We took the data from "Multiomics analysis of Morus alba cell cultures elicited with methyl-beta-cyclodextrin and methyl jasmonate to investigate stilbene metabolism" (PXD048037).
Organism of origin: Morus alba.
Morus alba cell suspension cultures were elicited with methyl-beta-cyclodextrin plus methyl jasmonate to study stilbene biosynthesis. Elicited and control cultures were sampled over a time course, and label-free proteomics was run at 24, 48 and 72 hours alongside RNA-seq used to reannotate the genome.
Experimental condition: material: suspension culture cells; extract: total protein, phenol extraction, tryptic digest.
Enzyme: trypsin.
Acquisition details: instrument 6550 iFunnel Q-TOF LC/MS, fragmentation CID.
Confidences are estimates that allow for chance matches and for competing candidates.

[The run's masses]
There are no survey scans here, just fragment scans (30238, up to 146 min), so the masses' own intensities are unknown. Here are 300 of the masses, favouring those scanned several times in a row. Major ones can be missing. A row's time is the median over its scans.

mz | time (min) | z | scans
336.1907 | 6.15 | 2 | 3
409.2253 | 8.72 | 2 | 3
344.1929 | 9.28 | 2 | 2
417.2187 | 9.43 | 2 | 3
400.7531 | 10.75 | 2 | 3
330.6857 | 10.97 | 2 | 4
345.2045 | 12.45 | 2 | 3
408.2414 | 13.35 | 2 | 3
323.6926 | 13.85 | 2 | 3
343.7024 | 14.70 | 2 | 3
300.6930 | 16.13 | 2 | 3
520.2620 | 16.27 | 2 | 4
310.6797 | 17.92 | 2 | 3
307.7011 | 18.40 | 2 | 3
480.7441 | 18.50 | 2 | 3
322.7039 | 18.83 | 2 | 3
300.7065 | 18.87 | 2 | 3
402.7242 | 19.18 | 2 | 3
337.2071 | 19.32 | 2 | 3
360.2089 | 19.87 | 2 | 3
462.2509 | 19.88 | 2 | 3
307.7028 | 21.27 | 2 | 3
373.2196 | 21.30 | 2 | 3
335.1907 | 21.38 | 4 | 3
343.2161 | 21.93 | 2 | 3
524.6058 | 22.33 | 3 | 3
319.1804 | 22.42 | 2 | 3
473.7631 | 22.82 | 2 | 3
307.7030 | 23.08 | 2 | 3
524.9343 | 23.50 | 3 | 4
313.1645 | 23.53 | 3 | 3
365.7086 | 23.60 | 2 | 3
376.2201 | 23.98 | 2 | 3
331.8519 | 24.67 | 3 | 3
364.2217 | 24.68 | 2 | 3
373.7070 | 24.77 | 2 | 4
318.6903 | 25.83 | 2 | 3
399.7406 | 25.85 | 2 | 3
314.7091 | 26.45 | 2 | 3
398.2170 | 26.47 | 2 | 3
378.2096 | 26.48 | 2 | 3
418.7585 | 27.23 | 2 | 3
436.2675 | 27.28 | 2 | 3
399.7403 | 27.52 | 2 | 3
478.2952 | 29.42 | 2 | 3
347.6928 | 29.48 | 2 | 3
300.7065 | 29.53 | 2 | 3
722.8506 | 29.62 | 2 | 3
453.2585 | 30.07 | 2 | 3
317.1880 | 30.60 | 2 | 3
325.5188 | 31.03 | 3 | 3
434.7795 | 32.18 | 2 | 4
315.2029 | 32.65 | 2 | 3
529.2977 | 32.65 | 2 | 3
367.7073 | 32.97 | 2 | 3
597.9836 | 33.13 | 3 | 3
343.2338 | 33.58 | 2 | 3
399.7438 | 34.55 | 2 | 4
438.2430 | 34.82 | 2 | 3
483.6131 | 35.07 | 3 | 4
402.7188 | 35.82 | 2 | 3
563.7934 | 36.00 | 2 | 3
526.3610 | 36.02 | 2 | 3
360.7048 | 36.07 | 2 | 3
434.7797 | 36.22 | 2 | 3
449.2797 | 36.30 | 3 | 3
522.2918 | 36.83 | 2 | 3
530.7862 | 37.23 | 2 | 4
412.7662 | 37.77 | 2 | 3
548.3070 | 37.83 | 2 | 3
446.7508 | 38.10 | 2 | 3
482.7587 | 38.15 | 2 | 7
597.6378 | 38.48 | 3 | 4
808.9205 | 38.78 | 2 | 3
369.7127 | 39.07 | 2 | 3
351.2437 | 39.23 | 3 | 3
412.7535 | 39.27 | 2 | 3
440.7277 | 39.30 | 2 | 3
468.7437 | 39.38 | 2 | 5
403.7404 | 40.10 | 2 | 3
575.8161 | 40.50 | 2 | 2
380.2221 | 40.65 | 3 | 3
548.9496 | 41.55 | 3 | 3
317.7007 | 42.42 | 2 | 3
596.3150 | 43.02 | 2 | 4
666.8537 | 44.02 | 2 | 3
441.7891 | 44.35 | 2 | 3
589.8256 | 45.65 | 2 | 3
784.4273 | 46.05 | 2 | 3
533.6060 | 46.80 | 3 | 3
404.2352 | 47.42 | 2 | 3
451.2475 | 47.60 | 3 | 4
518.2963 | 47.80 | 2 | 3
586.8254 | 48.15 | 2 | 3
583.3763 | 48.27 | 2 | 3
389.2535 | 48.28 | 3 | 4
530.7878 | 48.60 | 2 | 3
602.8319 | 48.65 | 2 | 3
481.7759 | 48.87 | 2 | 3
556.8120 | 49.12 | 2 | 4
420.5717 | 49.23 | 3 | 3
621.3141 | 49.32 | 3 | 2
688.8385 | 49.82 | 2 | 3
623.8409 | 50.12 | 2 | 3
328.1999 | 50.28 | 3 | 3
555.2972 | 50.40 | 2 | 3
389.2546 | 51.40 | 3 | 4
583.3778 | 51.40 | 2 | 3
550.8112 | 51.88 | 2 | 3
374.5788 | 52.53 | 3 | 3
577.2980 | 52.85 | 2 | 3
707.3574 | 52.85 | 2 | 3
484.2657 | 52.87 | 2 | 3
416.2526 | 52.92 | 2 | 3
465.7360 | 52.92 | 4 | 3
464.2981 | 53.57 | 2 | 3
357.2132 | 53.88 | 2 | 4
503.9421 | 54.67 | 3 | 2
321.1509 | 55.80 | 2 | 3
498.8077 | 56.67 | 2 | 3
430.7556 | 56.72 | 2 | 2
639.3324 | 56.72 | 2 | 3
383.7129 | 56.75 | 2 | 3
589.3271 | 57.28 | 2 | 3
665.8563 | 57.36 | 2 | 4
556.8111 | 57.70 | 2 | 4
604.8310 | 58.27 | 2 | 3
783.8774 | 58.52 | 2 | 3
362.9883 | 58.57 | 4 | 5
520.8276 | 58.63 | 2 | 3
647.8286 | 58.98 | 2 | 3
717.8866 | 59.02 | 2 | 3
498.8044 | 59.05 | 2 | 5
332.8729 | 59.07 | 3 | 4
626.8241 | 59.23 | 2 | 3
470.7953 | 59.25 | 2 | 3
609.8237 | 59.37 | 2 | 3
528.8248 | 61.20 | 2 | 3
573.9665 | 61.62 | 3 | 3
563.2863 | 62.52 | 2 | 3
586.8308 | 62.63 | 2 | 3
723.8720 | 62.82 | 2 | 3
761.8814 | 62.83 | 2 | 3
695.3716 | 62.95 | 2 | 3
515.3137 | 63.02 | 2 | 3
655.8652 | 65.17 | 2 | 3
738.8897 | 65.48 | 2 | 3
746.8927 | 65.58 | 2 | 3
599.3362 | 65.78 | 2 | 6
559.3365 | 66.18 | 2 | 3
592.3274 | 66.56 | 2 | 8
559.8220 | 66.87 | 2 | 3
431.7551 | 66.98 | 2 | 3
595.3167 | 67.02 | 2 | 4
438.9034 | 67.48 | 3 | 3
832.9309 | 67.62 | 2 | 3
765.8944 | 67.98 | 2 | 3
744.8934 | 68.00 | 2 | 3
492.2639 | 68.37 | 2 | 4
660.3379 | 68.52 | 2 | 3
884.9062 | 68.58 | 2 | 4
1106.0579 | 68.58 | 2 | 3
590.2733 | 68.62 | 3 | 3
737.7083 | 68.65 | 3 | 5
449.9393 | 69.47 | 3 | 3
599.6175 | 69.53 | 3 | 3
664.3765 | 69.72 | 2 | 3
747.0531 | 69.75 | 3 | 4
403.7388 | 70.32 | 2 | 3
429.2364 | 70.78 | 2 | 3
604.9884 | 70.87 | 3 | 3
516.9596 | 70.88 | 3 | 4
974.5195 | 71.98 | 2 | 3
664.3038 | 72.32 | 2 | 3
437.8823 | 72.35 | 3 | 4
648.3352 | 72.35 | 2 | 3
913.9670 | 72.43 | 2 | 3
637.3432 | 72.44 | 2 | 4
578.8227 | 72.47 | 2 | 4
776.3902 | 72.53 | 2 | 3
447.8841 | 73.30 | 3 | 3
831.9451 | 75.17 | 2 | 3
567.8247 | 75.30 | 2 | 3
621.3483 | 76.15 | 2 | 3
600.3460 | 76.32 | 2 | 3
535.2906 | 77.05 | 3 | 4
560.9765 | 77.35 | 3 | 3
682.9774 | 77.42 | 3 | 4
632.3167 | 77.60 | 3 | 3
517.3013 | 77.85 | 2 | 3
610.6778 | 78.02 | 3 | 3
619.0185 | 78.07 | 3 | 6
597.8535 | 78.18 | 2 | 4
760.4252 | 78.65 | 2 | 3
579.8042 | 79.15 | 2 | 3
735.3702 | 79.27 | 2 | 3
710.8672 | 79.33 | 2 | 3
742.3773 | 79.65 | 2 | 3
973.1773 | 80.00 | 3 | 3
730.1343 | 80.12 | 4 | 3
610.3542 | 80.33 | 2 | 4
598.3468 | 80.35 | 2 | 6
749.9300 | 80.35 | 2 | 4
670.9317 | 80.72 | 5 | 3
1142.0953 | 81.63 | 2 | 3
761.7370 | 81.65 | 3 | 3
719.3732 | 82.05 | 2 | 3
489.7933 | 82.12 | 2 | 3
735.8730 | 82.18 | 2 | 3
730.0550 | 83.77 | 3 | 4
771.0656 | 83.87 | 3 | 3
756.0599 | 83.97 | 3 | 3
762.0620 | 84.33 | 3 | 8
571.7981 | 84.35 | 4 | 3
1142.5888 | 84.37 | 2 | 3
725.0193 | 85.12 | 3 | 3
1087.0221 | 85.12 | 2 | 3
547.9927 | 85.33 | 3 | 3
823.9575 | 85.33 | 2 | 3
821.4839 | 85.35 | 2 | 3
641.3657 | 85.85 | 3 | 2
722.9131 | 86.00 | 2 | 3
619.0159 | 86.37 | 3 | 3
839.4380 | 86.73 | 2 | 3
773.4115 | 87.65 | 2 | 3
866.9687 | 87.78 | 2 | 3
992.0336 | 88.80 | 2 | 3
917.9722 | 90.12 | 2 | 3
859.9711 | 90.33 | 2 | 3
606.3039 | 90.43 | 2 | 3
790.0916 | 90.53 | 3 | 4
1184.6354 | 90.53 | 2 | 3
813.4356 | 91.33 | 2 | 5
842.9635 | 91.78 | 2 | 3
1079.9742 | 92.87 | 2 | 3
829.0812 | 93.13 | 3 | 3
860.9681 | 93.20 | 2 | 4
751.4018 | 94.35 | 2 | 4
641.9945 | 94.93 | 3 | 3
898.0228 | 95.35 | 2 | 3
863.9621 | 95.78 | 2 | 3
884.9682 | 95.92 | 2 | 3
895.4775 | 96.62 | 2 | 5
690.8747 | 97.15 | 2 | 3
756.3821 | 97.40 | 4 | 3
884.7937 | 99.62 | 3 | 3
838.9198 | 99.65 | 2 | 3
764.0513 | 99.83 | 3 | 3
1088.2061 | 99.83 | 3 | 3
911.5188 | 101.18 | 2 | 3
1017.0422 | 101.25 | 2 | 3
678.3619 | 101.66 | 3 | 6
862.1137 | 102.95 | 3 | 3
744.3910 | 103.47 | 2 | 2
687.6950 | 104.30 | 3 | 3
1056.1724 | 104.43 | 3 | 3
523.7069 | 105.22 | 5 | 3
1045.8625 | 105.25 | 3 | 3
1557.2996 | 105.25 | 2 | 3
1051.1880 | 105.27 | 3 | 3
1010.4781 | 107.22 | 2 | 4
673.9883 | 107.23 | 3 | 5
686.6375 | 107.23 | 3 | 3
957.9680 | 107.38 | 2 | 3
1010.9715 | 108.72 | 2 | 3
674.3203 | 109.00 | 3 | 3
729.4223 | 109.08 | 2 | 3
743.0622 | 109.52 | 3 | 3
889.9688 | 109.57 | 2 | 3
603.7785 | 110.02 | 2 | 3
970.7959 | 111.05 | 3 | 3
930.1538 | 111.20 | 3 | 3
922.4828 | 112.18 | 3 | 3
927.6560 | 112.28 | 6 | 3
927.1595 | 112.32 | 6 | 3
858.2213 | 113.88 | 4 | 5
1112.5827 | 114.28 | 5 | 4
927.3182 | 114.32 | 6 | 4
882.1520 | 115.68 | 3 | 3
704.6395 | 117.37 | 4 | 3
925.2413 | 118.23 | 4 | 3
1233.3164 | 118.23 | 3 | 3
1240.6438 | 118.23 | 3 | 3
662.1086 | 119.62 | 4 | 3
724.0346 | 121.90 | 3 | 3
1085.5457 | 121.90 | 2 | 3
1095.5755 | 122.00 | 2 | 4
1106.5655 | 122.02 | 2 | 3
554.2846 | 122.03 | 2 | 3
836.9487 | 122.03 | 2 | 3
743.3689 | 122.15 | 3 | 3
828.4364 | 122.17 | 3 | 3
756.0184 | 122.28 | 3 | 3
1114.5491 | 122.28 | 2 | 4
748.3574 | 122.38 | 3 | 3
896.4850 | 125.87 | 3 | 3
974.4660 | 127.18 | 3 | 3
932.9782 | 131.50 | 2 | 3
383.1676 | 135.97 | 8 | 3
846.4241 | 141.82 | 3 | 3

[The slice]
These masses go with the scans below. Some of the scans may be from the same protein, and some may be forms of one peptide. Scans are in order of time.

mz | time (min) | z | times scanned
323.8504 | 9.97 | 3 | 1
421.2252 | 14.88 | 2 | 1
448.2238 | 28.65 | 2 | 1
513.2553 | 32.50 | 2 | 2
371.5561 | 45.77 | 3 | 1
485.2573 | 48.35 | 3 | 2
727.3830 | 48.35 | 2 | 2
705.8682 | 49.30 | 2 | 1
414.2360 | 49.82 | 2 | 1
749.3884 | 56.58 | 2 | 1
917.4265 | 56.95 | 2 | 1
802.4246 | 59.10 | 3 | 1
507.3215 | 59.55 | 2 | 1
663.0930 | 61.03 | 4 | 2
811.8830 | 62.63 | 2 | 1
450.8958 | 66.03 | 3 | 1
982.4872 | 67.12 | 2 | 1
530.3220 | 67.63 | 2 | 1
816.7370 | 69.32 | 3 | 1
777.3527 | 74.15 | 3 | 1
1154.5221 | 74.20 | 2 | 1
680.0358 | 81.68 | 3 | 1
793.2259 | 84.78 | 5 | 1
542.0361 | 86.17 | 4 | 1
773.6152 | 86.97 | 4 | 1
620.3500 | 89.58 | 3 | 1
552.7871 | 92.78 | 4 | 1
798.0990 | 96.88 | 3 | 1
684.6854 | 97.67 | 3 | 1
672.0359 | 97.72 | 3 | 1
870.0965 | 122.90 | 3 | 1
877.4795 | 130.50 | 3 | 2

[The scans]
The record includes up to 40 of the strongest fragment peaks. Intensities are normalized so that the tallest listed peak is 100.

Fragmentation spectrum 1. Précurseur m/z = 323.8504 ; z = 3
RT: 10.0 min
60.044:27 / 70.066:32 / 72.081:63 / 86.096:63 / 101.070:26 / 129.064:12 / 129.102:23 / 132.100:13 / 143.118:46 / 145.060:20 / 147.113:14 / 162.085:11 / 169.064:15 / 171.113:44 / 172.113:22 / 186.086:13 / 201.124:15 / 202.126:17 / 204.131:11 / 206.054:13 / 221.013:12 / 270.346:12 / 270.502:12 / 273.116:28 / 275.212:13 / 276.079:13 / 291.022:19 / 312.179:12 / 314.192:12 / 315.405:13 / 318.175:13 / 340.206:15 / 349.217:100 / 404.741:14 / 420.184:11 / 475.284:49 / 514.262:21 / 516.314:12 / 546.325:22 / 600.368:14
Ion assignments:
mz,ion
147.113,y1
275.212,y2
600.368,y5
349.217,y6++
145.060,b2
273.116,b3
129.102,y1-H2O
340.206,y6-H2O++
60.044,a1
318.175,parent-NH3+++
70.066,immonium P
86.096,immonium L/I
101.070,immonium Q
Match: SGQPPDLKK - strong
Protein: Small nuclear ribonucleoprotein G (L484_019147, W9RGQ3, Morus notabilis)

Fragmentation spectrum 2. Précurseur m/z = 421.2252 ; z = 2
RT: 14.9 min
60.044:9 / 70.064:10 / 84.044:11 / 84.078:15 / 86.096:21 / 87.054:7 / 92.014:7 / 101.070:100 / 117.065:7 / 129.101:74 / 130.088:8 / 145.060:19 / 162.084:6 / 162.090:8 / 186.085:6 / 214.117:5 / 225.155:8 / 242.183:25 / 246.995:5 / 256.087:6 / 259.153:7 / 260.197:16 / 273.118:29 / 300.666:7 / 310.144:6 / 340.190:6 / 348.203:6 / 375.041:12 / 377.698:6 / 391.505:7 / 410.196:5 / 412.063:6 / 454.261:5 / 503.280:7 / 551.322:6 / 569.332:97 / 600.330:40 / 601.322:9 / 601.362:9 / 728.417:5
Ion assignments:
mz,ion
260.197,y2
569.332,y5
145.060,b2
273.118,b3
129.101,y1-H2O
130.088,y1-NH3
454.261,y4-H2O
551.322,y5-H2O
340.190,y6-H2O++
60.044,a1
117.065,a2
70.064,immonium P
84.044,immonium Q-NH3
86.096,immonium L/I
101.070,immonium Q
Match: SGQPPDLK - strong
Protein: Small nuclear ribonucleoprotein G (L484_019147, W9RGQ3, Morus notabilis)

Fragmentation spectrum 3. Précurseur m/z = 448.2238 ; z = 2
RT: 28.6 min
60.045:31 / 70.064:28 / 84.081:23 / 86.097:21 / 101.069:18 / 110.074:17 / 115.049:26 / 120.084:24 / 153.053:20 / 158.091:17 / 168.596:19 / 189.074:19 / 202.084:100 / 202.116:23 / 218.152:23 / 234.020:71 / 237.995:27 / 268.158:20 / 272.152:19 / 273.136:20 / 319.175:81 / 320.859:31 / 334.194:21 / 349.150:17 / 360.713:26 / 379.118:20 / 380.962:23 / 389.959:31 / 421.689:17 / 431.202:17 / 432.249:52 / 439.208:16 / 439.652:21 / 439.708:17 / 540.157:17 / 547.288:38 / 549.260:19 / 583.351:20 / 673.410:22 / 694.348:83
Ion assignments:
mz,ion
319.175,y3
432.249,y4
547.288,y5
694.348,y6
202.084,b2
349.150,b3
158.091,y1-NH3
60.045,a1
439.208,parent-H2O++
439.708,parent-NH3++
86.097,immonium L/I
120.084,immonium F
Match: SNFDLGSR - strong
Protein: Auxilin-related protein 2 (L484_007907, W9R0I9, Morus notabilis)

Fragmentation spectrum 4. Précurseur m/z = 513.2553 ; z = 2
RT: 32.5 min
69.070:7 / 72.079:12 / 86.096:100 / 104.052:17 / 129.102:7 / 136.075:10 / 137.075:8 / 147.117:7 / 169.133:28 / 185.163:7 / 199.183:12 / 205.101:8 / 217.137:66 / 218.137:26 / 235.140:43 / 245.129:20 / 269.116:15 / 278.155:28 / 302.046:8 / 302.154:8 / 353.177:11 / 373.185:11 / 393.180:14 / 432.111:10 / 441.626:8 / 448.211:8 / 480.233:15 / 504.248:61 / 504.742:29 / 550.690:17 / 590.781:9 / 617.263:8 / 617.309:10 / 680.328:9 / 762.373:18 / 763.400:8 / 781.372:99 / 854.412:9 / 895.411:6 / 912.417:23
Ion assignments:
mz,ion
278.155,y2
393.180,y3
680.328,y6
781.372,y7
912.417,y8
245.129,b2
129.102,y1-H2O
217.137,a2
504.248,parent-H2O++
504.742,parent-NH3++
72.079,immonium V
86.096,immonium L/I
104.052,immonium M
Match: IMTSTVDMK - very strong
Protein: DNA/RNA-binding protein Alba-like domain-containing protein (L484_022390, W9QSY7, Morus notabilis)

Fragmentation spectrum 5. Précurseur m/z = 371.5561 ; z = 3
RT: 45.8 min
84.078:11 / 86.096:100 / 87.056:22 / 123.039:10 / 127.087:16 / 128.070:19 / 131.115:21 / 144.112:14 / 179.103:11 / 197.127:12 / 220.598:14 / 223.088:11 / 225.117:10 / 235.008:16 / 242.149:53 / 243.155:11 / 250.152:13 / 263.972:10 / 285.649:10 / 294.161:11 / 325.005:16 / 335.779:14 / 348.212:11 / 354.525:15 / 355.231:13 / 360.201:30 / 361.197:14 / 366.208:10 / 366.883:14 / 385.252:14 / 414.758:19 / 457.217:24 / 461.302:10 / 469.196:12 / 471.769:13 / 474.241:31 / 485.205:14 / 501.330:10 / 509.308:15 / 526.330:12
Ion assignments:
mz,ion
360.201,y3
474.241,y4
294.161,y5++
242.149,b2
355.231,b3
526.330,b4
457.217,y4-NH3
285.649,y5-NH3++
509.308,b4-NH3
86.096,immonium L/I
87.056,immonium N
Match: LQIK(carb)LNANR - strong
Protein: Small nuclear ribonucleoprotein G (L484_019147, W9RGQ3, Morus notabilis)

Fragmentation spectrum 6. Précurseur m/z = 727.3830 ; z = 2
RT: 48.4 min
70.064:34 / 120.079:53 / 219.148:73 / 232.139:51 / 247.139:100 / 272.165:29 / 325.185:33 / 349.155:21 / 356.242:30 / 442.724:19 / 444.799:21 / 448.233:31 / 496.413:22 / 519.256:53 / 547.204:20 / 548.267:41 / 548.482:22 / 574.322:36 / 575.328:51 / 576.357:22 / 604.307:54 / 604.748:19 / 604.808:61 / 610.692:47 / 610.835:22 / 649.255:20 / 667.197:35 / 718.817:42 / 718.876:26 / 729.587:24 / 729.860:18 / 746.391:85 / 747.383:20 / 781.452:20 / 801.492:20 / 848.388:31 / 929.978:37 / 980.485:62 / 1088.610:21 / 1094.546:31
Ion assignments:
mz,ion
232.139,y2
574.322,y6
746.391,y8
980.485,y10
519.256,y11++
1094.546,y12
604.307,y13++
247.139,b2
747.383,b8-H2O
219.148,a2
718.876,parent-NH3++
325.185,int IGGP
70.064,immonium P
120.079,immonium F
604.808,y13++ 13C
Match: FVIGGPHGDAGLTGR - very strong
Protein: S-adenosylmethionine synthase (L484_025140, W9RAW2, Morus notabilis)

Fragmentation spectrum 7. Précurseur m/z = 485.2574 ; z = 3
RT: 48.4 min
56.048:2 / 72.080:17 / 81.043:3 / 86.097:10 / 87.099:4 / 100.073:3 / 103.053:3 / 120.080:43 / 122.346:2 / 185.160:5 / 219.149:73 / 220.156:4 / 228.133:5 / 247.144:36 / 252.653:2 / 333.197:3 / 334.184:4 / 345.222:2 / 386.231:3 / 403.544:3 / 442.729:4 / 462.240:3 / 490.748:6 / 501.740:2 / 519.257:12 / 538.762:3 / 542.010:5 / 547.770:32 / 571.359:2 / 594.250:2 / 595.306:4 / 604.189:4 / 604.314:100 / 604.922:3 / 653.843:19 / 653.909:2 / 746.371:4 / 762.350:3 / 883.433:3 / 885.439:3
Same neutral mass as scan 6, at another charge and at about the same time. The peaks in common include scan 6's b2, y11++ and y13++.
Ion assignments:
mz,ion
746.371,y8
883.433,y9
490.748,y10++
519.257,y11++
547.770,y12++
604.314,y13++
653.843,y14++
247.144,b2
538.762,y12-H2O++
595.306,y13-H2O++
219.149,a2
228.133,int IGG
72.080,immonium V
86.097,immonium L/I
120.080,immonium F
Match: FVIGGPHGDAGLTGR - very strong
Protein: S-adenosylmethionine synthase (L484_025140, W9RAW2, Morus notabilis)

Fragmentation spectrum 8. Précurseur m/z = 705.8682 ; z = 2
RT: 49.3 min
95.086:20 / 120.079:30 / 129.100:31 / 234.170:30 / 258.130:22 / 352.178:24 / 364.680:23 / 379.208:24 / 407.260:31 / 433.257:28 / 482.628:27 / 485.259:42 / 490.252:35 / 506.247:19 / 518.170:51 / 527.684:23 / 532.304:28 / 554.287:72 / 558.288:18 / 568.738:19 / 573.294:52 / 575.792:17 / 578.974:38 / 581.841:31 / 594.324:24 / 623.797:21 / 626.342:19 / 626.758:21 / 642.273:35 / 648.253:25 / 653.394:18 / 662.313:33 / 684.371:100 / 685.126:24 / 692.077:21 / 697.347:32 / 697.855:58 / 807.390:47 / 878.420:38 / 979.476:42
Ion assignments:
mz,ion
379.208,y3
573.294,y5
807.390,y7
878.420,y8
979.476,y9
575.792,y10++
697.347,parent-NH3++
120.079,immonium F
Match: FLK(carb)TAAYGHFGR - moderate; or (carb)-FLKTAAYGHFGR - very weak
The fragments leave the site open.
Protein: S-adenosylmethionine synthase (L484_025140, W9RAW2, Morus notabilis)

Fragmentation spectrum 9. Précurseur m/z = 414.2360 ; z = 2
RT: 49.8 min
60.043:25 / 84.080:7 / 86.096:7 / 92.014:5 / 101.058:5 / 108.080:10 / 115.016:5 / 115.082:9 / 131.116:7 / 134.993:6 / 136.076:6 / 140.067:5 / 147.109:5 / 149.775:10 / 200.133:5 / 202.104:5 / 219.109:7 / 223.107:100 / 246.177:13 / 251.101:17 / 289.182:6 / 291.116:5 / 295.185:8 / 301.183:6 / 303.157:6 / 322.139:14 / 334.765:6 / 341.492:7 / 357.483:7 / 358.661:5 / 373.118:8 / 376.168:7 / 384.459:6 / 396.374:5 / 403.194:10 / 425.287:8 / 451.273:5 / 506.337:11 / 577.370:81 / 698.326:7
Ion assignments:
mz,ion
246.177,y2
506.337,y4
577.370,y5
251.101,b2
322.139,b3
223.107,a2
60.043,immonium S
84.080,immonium K-NH3
86.096,immonium L/I
136.076,immonium Y
Match: SYAFIVK - moderate
Protein: Putative G3BP-like protein (L484_007006, W9RMT3, Morus notabilis), if the peptide is right

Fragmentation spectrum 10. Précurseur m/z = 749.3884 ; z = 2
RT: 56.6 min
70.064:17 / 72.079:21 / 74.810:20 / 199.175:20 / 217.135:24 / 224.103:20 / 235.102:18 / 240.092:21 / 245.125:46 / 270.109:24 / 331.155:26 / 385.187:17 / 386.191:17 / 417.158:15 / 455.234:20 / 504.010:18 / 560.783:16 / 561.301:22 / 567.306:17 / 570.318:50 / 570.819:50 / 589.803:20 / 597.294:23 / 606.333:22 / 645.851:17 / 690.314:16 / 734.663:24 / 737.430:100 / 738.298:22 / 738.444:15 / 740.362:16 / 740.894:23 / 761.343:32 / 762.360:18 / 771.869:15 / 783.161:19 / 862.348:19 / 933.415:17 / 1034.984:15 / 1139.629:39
Ion assignments:
mz,ion
737.430,y7
1139.629,y11
570.318,y11++
690.314,b7
270.109,b3-H2O
70.064,immonium P
570.819,y11++ 13C
Match: ESAAPFSAPPPASLR - weak
Protein: Putative G3BP-like protein (L484_007006, W9RMT3, Morus notabilis), if the peptide is right

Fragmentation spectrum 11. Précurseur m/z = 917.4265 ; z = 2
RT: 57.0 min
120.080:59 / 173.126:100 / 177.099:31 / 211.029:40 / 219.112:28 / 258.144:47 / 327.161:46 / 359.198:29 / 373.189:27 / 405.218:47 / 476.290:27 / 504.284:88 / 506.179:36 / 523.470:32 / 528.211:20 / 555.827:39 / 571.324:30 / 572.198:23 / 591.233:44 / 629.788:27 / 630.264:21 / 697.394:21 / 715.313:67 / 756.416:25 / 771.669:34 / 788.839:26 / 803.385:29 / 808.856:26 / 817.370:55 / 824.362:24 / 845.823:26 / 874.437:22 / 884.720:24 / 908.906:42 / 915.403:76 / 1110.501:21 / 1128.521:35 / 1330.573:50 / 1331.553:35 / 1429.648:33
Ion assignments:
mz,ion
630.264,y5
915.403,y8
1128.521,y10
1330.573,y12
1429.648,y13
715.313,y13++
817.370,y15++
258.144,b3
405.218,b4
504.284,b5
1110.501,y10-H2O
808.856,y15-NH3++
173.126,a2
476.290,a5
908.906,parent-NH3++
120.080,immonium F
Match: SIGFVSDNVGLDADHC(cam)K - strong
Protein: S-adenosylmethionine synthase (L484_025140, W9RAW2, Morus notabilis)

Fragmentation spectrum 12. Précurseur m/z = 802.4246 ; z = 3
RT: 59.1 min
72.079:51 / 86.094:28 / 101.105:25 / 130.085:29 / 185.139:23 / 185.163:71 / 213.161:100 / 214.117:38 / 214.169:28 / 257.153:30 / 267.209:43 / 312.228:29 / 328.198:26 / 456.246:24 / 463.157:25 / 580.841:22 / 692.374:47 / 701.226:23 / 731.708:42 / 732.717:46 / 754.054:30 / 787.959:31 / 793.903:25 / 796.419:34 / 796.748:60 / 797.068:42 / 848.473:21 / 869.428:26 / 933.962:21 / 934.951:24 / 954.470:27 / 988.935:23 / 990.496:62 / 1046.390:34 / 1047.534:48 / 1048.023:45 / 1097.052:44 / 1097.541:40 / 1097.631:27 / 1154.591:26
Ion assignments:
mz,ion
692.374,y6
848.473,y8
580.841,y11++
869.428,y16++
933.962,y17++
990.496,y18++
1047.534,y19++
1097.052,y20++
731.708,y20+++
213.161,b2
312.228,b3
954.470,b18++
130.085,y1-NH3
185.163,a2
796.419,parent-H2O+++
796.748,parent-NH3+++
214.117,int VN
456.246,int VNIE
72.079,immonium V
86.094,immonium L/I
Match: VLVNIEQQSPDIAQGVHGHLTK plus a sodium ion in place of a proton (+21.982 Da), site not determined - weak
Protein: S-adenosylmethionine synthase (L484_025140, W9RAW2, Morus notabilis), if the peptide is right

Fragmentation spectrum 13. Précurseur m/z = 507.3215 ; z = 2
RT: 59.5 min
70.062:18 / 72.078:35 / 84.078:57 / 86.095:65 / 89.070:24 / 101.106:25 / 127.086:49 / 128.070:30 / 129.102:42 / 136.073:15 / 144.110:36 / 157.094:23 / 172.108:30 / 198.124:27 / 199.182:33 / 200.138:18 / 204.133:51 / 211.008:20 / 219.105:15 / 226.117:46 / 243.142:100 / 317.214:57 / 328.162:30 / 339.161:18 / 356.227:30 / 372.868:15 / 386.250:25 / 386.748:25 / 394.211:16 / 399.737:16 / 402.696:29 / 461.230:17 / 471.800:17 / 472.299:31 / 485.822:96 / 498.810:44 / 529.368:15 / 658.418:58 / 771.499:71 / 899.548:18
Ion assignments:
mz,ion
204.133,y2
317.214,y3
529.368,y5
771.499,y7
386.250,y7++
471.800,y8++
243.142,b2
356.227,b3
129.102,y1-H2O
226.117,b2-NH3
498.810,parent-NH3++
86.095,immonium L/I
101.106,immonium K
Match: AK(carb)IEIVLGK - strong
Protein: DNA/RNA-binding protein Alba-like domain-containing protein (L484_022390, W9QSY7, Morus notabilis)

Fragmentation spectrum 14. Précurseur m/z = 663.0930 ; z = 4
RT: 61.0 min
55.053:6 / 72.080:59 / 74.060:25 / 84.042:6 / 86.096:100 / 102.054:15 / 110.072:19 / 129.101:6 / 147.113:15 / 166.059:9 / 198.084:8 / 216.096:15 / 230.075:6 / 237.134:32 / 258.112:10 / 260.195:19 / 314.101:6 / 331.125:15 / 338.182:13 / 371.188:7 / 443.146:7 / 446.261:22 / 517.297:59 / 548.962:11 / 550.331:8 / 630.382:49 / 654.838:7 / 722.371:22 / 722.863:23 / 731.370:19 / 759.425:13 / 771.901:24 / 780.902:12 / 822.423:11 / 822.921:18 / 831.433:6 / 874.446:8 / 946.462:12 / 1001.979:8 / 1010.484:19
Ion assignments:
mz,ion
147.113,y1
74.060,y1++
260.195,y2
446.261,y4
517.297,y5
630.382,y6
759.425,y7
874.446,y8
237.134,b2
338.182,b3
550.331,b5
731.370,b13++
780.902,b14++
831.433,b15++
1010.484,b18++
129.101,y1-H2O
722.371,b13-H2O++
722.863,b13-NH3++
771.901,b14-H2O++
822.423,b15-H2O++
822.921,b15-NH3++
1001.979,b18-NH3++
216.096,int TN
230.075,int ND
331.125,int TND
72.080,immonium V
86.096,immonium L/I
102.054,immonium E
110.072,immonium H
Match: VHTVLISTQHDETVTNDEIAADLK - very strong
Protein: S-adenosylmethionine synthase (L484_025140, W9RAW2, Morus notabilis)

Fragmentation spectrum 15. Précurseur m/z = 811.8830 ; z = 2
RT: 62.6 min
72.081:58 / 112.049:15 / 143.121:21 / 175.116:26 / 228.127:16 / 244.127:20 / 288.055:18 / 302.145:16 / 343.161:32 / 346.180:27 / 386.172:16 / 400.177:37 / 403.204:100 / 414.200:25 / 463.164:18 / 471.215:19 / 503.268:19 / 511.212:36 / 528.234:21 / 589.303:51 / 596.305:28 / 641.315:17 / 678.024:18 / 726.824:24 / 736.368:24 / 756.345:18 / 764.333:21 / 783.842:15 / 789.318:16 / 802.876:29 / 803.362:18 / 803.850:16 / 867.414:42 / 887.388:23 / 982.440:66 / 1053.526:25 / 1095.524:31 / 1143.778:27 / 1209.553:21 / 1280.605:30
Ion assignments:
mz,ion
175.116,y1
346.180,y3
403.204,y4
589.303,y6
1280.605,y13
343.161,b3
386.172,y4-NH3
802.876,parent-H2O++
803.362,parent-NH3++
244.127,int SVG
72.081,immonium V
Match: (fo)-LSNSGSMKSNSVGNGR - very weak
Protein: Auxilin-related protein 2 (L484_007907, W9R0I9, Morus notabilis), if the peptide is right

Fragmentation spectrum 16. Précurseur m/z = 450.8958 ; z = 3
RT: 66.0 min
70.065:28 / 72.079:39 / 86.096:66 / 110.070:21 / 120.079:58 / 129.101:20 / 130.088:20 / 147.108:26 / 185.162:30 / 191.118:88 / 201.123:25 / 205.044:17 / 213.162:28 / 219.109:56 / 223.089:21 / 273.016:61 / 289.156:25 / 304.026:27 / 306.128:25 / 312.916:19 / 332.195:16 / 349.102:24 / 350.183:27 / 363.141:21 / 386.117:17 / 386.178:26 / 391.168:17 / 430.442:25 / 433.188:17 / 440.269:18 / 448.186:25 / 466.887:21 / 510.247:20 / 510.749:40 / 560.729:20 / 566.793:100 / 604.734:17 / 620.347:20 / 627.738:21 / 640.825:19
Ion assignments:
mz,ion
620.347,y5
510.247,y8++
566.793,y9++
219.109,b2
332.195,b3
129.101,y1-H2O
130.088,y1-NH3
191.118,a2
70.065,immonium P
72.079,immonium V
86.096,immonium L/I
110.070,immonium H
120.079,immonium F
Match: AFLDFHNVPYK - moderate
Protein: Prostaglandin E synthase 2 (L484_015996, W9R9U2, Morus notabilis), if the peptide is right

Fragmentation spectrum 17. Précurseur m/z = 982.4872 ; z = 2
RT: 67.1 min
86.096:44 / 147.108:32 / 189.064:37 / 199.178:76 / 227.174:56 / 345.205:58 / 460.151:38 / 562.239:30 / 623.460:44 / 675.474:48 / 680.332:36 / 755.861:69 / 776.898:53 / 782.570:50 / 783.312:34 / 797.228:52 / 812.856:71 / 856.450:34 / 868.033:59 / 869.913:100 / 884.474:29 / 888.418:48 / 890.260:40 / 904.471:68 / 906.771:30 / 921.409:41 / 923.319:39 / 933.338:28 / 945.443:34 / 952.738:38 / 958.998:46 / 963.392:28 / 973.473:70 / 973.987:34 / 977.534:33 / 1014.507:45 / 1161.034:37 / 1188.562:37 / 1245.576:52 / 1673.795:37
Ion assignments:
mz,ion
680.332,y8
888.418,y10
945.443,y11
1188.562,y13
1245.576,y14
812.856,y17++
227.174,b2
1673.795,b17
199.178,a2
973.473,parent-H2O++
973.987,parent-NH3++
86.096,immonium L/I
Match: IIIDTYGGWGAHGGGAFSGK - strong
Protein: S-adenosylmethionine synthase (L484_025140, W9RAW2, Morus notabilis)

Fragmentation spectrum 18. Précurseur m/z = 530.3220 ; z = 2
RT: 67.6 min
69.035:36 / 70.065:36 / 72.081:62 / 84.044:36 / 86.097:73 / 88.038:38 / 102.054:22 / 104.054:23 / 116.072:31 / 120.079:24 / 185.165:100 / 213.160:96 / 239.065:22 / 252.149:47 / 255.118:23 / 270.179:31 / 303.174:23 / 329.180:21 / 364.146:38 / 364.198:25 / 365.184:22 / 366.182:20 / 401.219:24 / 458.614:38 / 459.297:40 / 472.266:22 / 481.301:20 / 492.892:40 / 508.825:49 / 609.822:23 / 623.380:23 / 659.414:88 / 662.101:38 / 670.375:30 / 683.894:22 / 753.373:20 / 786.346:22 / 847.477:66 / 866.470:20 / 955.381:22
Ion assignments:
mz,ion
459.297,y3
659.414,y5
847.477,y7
213.160,b2
270.179,b3
401.219,b4
472.266,y8-NH3++
185.165,a2
72.081,immonium V
86.097,immonium L/I
104.054,immonium M
Match: VLGMSLLK(carb)R - strong
Protein: Lactoylglutathione lyase (L484_020618, W9SXH6, Morus notabilis)

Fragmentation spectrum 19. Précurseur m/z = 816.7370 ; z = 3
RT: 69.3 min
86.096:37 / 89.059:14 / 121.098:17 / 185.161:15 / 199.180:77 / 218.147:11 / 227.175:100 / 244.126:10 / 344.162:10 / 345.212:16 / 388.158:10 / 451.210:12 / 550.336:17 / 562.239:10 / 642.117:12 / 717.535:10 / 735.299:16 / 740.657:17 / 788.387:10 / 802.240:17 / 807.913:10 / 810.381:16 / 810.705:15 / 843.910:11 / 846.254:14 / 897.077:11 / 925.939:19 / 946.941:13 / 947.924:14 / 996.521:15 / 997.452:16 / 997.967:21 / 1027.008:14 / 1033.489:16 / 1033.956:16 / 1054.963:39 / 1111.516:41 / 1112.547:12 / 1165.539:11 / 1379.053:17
Ion assignments: none
Match: no peptide assigned

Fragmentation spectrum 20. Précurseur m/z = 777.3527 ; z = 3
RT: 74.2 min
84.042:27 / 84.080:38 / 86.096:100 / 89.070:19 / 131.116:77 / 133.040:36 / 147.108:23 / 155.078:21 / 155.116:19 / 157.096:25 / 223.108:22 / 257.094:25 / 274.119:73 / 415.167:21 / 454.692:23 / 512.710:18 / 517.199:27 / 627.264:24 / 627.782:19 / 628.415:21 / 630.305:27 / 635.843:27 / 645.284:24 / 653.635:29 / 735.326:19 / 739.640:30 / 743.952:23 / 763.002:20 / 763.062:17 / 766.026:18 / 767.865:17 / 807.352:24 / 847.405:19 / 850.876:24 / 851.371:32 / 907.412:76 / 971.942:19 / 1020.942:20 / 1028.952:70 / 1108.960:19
Ion assignments: none
Match: unknown

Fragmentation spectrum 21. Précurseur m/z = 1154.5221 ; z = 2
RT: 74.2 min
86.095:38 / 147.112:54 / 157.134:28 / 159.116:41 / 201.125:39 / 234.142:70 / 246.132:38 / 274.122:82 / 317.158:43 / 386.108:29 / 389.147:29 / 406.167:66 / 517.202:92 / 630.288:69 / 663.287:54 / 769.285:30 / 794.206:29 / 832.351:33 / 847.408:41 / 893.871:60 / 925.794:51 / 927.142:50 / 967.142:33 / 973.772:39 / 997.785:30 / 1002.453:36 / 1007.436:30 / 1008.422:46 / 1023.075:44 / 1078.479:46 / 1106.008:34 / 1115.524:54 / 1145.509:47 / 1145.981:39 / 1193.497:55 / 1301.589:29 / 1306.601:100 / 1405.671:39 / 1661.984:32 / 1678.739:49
Ion assignments:
mz,ion
147.112,y1
234.142,y2
663.287,y6
847.408,y8
1007.436,y9
1078.479,y10
1193.497,y11
1306.601,y12
1405.671,y13
1678.739,y16
274.122,b2
389.147,b3
517.202,b4
630.288,b5
832.351,b7
1002.453,b9
1115.524,b10
1301.589,b12
1145.509,parent-H2O++
1145.981,parent-NH3++
86.095,immonium L/I
Match: LC(cam)DQISDAVLDAC(cam)LAQDADSK - very strong
Protein: S-adenosylmethionine synthase (L484_025140, W9RAW2, Morus notabilis)

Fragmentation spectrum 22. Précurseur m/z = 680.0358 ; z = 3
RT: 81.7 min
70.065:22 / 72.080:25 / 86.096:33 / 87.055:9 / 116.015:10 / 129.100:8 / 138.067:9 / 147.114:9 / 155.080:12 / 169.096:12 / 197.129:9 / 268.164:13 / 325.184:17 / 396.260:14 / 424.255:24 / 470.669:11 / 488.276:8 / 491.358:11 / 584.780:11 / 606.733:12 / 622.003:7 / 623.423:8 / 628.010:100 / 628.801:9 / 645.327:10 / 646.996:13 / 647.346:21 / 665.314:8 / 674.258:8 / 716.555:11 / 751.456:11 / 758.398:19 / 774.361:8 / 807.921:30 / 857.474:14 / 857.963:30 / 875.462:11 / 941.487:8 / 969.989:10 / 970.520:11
Ion assignments:
mz,ion
147.114,y1
488.276,y6
758.398,y15++
807.921,y16++
857.474,y17++
941.487,y19++
325.184,b4
424.255,b5
129.100,a2
396.260,a5
268.164,int PAV
70.065,immonium P
72.080,immonium V
86.096,immonium L/I
87.055,immonium N
Match: VGPAVVNISIHQGMFGIGGGK - strong
Protein: Putative protease Do-like 14 (L484_006670, W9RQ48, Morus notabilis)

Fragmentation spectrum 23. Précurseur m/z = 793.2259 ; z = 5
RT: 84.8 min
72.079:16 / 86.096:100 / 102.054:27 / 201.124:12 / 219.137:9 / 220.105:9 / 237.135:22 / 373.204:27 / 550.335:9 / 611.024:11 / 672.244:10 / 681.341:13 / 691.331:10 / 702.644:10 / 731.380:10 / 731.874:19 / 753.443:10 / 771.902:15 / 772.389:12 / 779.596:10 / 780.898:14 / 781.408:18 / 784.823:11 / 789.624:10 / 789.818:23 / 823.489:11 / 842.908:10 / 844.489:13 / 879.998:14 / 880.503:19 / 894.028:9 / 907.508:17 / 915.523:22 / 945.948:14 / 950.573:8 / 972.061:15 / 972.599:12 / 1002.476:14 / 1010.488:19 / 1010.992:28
Ion assignments:
mz,ion
373.204,y3
844.489,y14++
879.998,y15++
915.523,y16++
972.061,y17++
237.135,b2
550.335,b5
731.380,b13++
780.898,b14++
945.948,b17++
1010.488,b18++
771.902,b14-H2O++
772.389,b14-NH3++
789.624,parent-H2O^5
789.818,parent-NH3^5
201.124,int TV
72.079,immonium V
86.096,immonium L/I
102.054,immonium E
880.503,y15++ 13C
1010.992,b18++ 13C
Match: VHTVLISTQHDETVTNDEIAADLK(carb)EHVIKPVIPEK - very weak; or VHTVLISTQHDETVTNDEIAADLKEHVIK(carb)PVIPEK - very weak; or VHTVLISTQHDETVTNDEIAADLKEHVIKPVIPEK(carb) - very weak
The fragments leave the site open.
Protein: S-adenosylmethionine synthase (L484_025140, W9RAW2, Morus notabilis), if the peptide is right

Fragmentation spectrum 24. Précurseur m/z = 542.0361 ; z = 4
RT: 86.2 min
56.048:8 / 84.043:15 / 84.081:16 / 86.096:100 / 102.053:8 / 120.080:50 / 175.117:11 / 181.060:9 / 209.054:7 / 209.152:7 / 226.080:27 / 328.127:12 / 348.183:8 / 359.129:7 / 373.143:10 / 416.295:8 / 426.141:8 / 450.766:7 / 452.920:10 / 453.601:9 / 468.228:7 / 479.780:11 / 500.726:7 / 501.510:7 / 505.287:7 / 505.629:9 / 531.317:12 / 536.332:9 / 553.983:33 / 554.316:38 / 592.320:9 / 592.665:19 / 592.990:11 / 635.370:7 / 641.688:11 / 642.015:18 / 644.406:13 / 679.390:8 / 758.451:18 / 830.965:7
Ion assignments:
mz,ion
175.117,y1
416.295,y3
531.317,y4
644.406,y5
758.451,y6
452.920,y12+++
553.983,y14+++
592.320,y15+++
226.080,b2-H2O
373.143,b3-H2O
102.053,a1
84.043,immonium E-H2O
84.081,immonium K-NH3
86.096,immonium L/I
120.080,immonium F
554.316,y14+++ 13C
Match: ENFDFRPGM(ox)IAINLDLKR - strong
Protein: S-adenosylmethionine synthase (L484_025140, W9RAW2, Morus notabilis)

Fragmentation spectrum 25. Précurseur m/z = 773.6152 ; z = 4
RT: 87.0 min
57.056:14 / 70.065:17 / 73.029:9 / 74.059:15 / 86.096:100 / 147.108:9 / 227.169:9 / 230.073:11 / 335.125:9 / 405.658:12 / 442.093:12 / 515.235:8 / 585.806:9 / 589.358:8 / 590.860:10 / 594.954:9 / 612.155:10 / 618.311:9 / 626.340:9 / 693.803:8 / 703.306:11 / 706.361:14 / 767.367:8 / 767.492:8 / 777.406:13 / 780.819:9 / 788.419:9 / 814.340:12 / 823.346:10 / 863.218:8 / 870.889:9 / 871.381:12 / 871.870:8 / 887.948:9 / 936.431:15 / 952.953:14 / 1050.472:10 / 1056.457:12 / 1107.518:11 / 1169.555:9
Ion assignments:
mz,ion
74.059,y1++
706.361,y6
777.406,y7
1107.518,y10
1056.457,b8
1169.555,b9
693.803,b11++
823.346,b14++
936.431,b16++
1050.472,b18++
952.953,y18-H2O++
814.340,b14-H2O++
870.889,b15-H2O++
86.096,immonium L/I
Match: LHFHDC(cam)FVIGC(cam)DGSLLLDNTATIESEK - strong
Protein: Peroxidase (L484_018475, W9SE23, Morus notabilis)

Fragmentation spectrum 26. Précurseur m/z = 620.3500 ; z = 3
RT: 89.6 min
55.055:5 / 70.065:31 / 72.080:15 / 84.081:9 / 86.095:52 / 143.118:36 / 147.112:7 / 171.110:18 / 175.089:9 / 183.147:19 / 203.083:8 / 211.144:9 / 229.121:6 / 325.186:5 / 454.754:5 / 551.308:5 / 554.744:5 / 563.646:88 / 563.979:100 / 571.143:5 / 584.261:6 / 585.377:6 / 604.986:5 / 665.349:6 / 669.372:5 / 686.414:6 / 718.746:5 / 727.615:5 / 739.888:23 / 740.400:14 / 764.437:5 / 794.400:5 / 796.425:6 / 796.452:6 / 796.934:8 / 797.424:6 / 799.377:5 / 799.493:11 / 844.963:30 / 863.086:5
Ion assignments:
mz,ion
147.112,y1
551.308,y4
665.349,y5
794.400,y6
739.888,y13++
796.425,y14++
844.963,y15++
171.110,b2
143.118,a2
70.065,immonium P
84.081,immonium K-NH3
86.095,immonium L/I
Match: GLPLNATATLLENEFKK - strong
Protein: Putative G3BP-like protein (L484_007006, W9RMT3, Morus notabilis)

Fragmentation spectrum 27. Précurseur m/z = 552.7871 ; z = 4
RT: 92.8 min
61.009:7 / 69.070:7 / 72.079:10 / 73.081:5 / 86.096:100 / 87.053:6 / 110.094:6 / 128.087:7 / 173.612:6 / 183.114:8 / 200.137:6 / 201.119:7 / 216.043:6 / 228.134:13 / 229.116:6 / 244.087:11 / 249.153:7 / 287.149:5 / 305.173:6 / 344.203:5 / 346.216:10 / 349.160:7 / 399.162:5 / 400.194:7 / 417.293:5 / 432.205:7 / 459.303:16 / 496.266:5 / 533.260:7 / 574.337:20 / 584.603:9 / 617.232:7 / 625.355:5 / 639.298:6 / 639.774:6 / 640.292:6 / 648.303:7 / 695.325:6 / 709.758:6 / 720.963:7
Ion assignments: none
Match: unidentified

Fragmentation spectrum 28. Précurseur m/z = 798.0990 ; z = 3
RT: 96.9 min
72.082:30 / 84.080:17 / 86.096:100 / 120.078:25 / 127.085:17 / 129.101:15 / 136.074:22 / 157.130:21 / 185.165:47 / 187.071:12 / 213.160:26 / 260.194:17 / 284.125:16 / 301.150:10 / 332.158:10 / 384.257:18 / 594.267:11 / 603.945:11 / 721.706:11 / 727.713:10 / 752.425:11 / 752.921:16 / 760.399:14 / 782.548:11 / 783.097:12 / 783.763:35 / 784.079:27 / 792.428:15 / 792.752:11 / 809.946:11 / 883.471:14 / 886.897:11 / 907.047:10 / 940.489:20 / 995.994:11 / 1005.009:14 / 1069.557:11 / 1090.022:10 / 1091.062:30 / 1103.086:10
Ion assignments:
mz,ion
260.194,y2
752.425,y13++
809.946,y14++
883.471,y15++
940.489,y16++
1005.009,y17++
760.399,y19+++
213.160,b2
384.257,b3
129.101,y1-H2O
995.994,y17-H2O++
185.165,a2
792.428,parent-NH3+++
301.150,int K(carb)E
72.082,immonium V
84.080,immonium K-NH3
86.096,immonium L/I
752.921,y13++ 13C
Match: IVK(carb)ENFDFRPGM(ox)IAINLDLK - weak
Protein: S-adenosylmethionine synthase (L484_025140, W9RAW2, Morus notabilis), if the peptide is right

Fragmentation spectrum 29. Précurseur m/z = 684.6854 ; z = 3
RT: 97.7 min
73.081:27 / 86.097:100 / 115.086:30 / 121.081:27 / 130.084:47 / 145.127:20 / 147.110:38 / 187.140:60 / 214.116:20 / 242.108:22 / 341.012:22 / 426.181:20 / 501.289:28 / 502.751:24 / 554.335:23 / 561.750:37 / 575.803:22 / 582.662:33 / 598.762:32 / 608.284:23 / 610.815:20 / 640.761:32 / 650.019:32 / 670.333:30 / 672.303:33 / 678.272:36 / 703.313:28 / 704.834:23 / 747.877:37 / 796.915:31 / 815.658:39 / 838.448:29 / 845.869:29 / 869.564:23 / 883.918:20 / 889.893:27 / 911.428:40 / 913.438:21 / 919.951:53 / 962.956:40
Ion assignments: none
Match: no reliable match

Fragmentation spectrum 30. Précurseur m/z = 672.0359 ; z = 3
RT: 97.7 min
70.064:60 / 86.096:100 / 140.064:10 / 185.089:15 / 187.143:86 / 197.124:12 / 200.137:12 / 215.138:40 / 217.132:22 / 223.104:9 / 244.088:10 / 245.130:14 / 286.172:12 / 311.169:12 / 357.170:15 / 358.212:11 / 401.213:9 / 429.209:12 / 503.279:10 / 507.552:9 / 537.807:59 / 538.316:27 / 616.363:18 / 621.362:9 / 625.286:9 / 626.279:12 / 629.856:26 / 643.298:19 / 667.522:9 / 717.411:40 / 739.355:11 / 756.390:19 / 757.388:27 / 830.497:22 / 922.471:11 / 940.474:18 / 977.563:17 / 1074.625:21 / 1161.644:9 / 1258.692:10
Ion assignments:
mz,ion
503.279,y4
616.363,y5
717.411,y6
830.497,y7
977.563,y8
1074.625,y9
537.807,y9++
1161.644,y10
1258.692,y11
629.856,y11++
215.138,b2
286.172,b3
643.298,b6
756.390,b7
940.474,b9
625.286,b6-H2O
626.279,b6-NH3
739.355,b7-NH3
922.471,b9-H2O
187.143,a2
185.089,int PS
358.212,int PFL
429.209,int PSPF
70.064,immonium P
86.096,immonium L/I
Match: TLANENLPSPFLTLDQLK - very strong
Protein: Peroxidase (L484_018475, W9SE23, Morus notabilis)

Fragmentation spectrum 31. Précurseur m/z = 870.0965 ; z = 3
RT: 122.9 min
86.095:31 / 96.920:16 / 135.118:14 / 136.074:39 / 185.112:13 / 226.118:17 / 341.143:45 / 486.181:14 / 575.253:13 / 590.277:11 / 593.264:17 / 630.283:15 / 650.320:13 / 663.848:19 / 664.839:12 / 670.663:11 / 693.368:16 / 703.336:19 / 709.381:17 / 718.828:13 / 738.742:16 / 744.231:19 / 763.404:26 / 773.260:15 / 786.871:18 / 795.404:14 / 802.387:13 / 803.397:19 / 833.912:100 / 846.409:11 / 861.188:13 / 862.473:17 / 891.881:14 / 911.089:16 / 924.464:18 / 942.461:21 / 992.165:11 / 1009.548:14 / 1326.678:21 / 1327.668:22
Ion assignments:
mz,ion
650.320,y5
763.404,y6
862.473,y7
1009.548,y8
1326.678,y11
663.848,y11++
833.912,y14++
942.461,b8
593.264,b5-H2O
924.464,b8-H2O
226.118,int PQ
341.143,int PQD
86.095,immonium L/I
136.074,immonium Y
Match: FTQSFFLAPQDPGYFVLNDVFR - strong
Protein: Putative G3BP-like protein (L484_007006, W9RMT3, Morus notabilis)

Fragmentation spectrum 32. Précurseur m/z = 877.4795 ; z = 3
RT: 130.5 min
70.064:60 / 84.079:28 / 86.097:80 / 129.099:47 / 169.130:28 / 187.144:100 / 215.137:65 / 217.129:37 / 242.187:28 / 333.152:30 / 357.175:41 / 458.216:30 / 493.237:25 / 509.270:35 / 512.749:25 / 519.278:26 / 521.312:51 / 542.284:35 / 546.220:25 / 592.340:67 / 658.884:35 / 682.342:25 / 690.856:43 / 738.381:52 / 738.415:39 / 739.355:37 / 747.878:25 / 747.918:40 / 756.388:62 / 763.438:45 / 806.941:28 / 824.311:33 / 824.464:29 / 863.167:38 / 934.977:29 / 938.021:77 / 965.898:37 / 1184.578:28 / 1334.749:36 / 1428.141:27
Ion assignments:
mz,ion
521.312,y4
592.340,y5
763.438,y6
938.021,y16++
215.137,b2
756.388,b7
1184.578,b11
738.381,b7-H2O
739.355,b7-NH3
187.144,a2
333.152,int ANF
357.175,int ENL
70.064,immonium P
84.079,immonium K-NH3
86.097,immonium L/I
Match: TLANENLPSPFLTLDQLK(carb)ANFLK - weak
Protein: Peroxidase (L484_018475, W9SE23, Morus notabilis), if the peptide is right

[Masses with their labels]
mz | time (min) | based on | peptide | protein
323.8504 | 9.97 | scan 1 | SGQPPDLKK | Small nuclear ribonucleoprotein G (W9RGQ3)
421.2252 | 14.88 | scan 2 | SGQPPDLK | Small nuclear ribonucleoprotein G (W9RGQ3)
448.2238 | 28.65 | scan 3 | SNFDLGSR | Auxilin-related protein 2 (W9R0I9)
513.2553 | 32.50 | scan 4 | IMTSTVDMK | DNA/RNA-binding protein Alba-like domain-containing protein (W9QSY7)
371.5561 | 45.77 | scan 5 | LQIK(carb)LNANR | Small nuclear ribonucleoprotein G (W9RGQ3)
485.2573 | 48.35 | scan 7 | FVIGGPHGDAGLTGR | S-adenosylmethionine synthase (W9RAW2)
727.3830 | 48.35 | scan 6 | FVIGGPHGDAGLTGR | S-adenosylmethionine synthase (W9RAW2)
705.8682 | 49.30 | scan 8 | FLK(carb)TAAYGHFGR (site uncertain) | S-adenosylmethionine synthase (W9RAW2)
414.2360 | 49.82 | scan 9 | SYAFIVK (uncertain) | Putative G3BP-like protein (W9RMT3), if the peptide is right
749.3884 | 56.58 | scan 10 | ESAAPFSAPPPASLR (uncertain) | Putative G3BP-like protein (W9RMT3), if the peptide is right
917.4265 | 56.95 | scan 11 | SIGFVSDNVGLDADHC(cam)K | S-adenosylmethionine synthase (W9RAW2)
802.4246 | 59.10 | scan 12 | VLVNIEQQSPDIAQGVHGHLTK and a sodium ion in place of a proton (+21.982 Da), position not fixed by the fragments (only a guess) | S-adenosylmethionine synthase (W9RAW2), if the peptide is right
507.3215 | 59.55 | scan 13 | AK(carb)IEIVLGK | DNA/RNA-binding protein Alba-like domain-containing protein (W9QSY7)
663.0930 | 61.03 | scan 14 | VHTVLISTQHDETVTNDEIAADLK | S-adenosylmethionine synthase (W9RAW2)
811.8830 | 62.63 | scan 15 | (fo)-LSNSGSMKSNSVGNGR (only a guess) | Auxilin-related protein 2 (W9R0I9), if the peptide is right
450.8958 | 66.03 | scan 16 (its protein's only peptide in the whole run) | AFLDFHNVPYK (uncertain) | Prostaglandin E synthase 2 (W9R9U2), if the peptide is right (rests on one peptide)
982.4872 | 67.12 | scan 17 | IIIDTYGGWGAHGGGAFSGK | S-adenosylmethionine synthase (W9RAW2)
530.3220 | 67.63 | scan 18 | VLGMSLLK(carb)R | Lactoylglutathione lyase (W9SXH6)
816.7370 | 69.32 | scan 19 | no label | -
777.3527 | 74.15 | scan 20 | no label | -
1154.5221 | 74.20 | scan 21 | LC(cam)DQISDAVLDAC(cam)LAQDADSK | S-adenosylmethionine synthase (W9RAW2)
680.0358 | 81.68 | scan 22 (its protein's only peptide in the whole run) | VGPAVVNISIHQGMFGIGGGK | Putative protease Do-like 14 (W9RQ48) (rests on one peptide)
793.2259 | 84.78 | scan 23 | VHTVLISTQHDETVTNDEIAADLK(carb)EHVIKPVIPEK (only a guess) | S-adenosylmethionine synthase (W9RAW2), if the peptide is right
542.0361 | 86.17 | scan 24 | ENFDFRPGM(ox)IAINLDLKR | S-adenosylmethionine synthase (W9RAW2)
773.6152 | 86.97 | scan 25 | LHFHDC(cam)FVIGC(cam)DGSLLLDNTATIESEK | Peroxidase (W9SE23)
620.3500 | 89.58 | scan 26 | GLPLNATATLLENEFKK | Putative G3BP-like protein (W9RMT3)
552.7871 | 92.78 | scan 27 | no label | -
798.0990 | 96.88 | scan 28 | IVK(carb)ENFDFRPGM(ox)IAINLDLK (only a guess) | S-adenosylmethionine synthase (W9RAW2), if the peptide is right
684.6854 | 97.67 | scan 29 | no label | -
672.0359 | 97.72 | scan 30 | TLANENLPSPFLTLDQLK | Peroxidase (W9SE23)
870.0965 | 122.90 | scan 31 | FTQSFFLAPQDPGYFVLNDVFR | Putative G3BP-like protein (W9RMT3)
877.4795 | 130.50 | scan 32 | TLANENLPSPFLTLDQLK(carb)ANFLK (only a guess) | Peroxidase (W9SE23), if the peptide is right

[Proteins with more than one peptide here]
- Scans 1, 2 and 5: 3 peptides of Small nuclear ribonucleoprotein G (L484_019147, W9RGQ3, Morus notabilis). These scans cover residues 4-12 and 18-26 of its 79 residues.
- Scans 4 and 13: 2 peptides of DNA/RNA-binding protein Alba-like domain-containing protein (L484_022390, W9QSY7, Morus notabilis). These scans cover residues 80-88 and 99-107 of its 131 residues.
- Scans 6, 7, 8, 11, 14, 17, 21 and 24: 7 peptides of S-adenosylmethionine synthase (L484_025140, W9RAW2, Morus notabilis). These scans cover residues 19-39, 75-91, 188-211, 238-252, 254-273, 339-356 and 362-373 of its 393 residues. Scans 12, 23 and 28 may belong here too.
- Scans 25 and 30: 2 peptides of Peroxidase (L484_018475, W9SE23, Morus notabilis). These scans cover residues 60-86 and 153-170 of its 339 residues. Scan 32 may belong here too.
- Scans 26 and 31: 2 peptides of Putative G3BP-like protein (L484_007006, W9RMT3, Morus notabilis). These scans cover residues 112-133 and 302-318 of its 466 residues. Scans 9 and 10 may belong here too.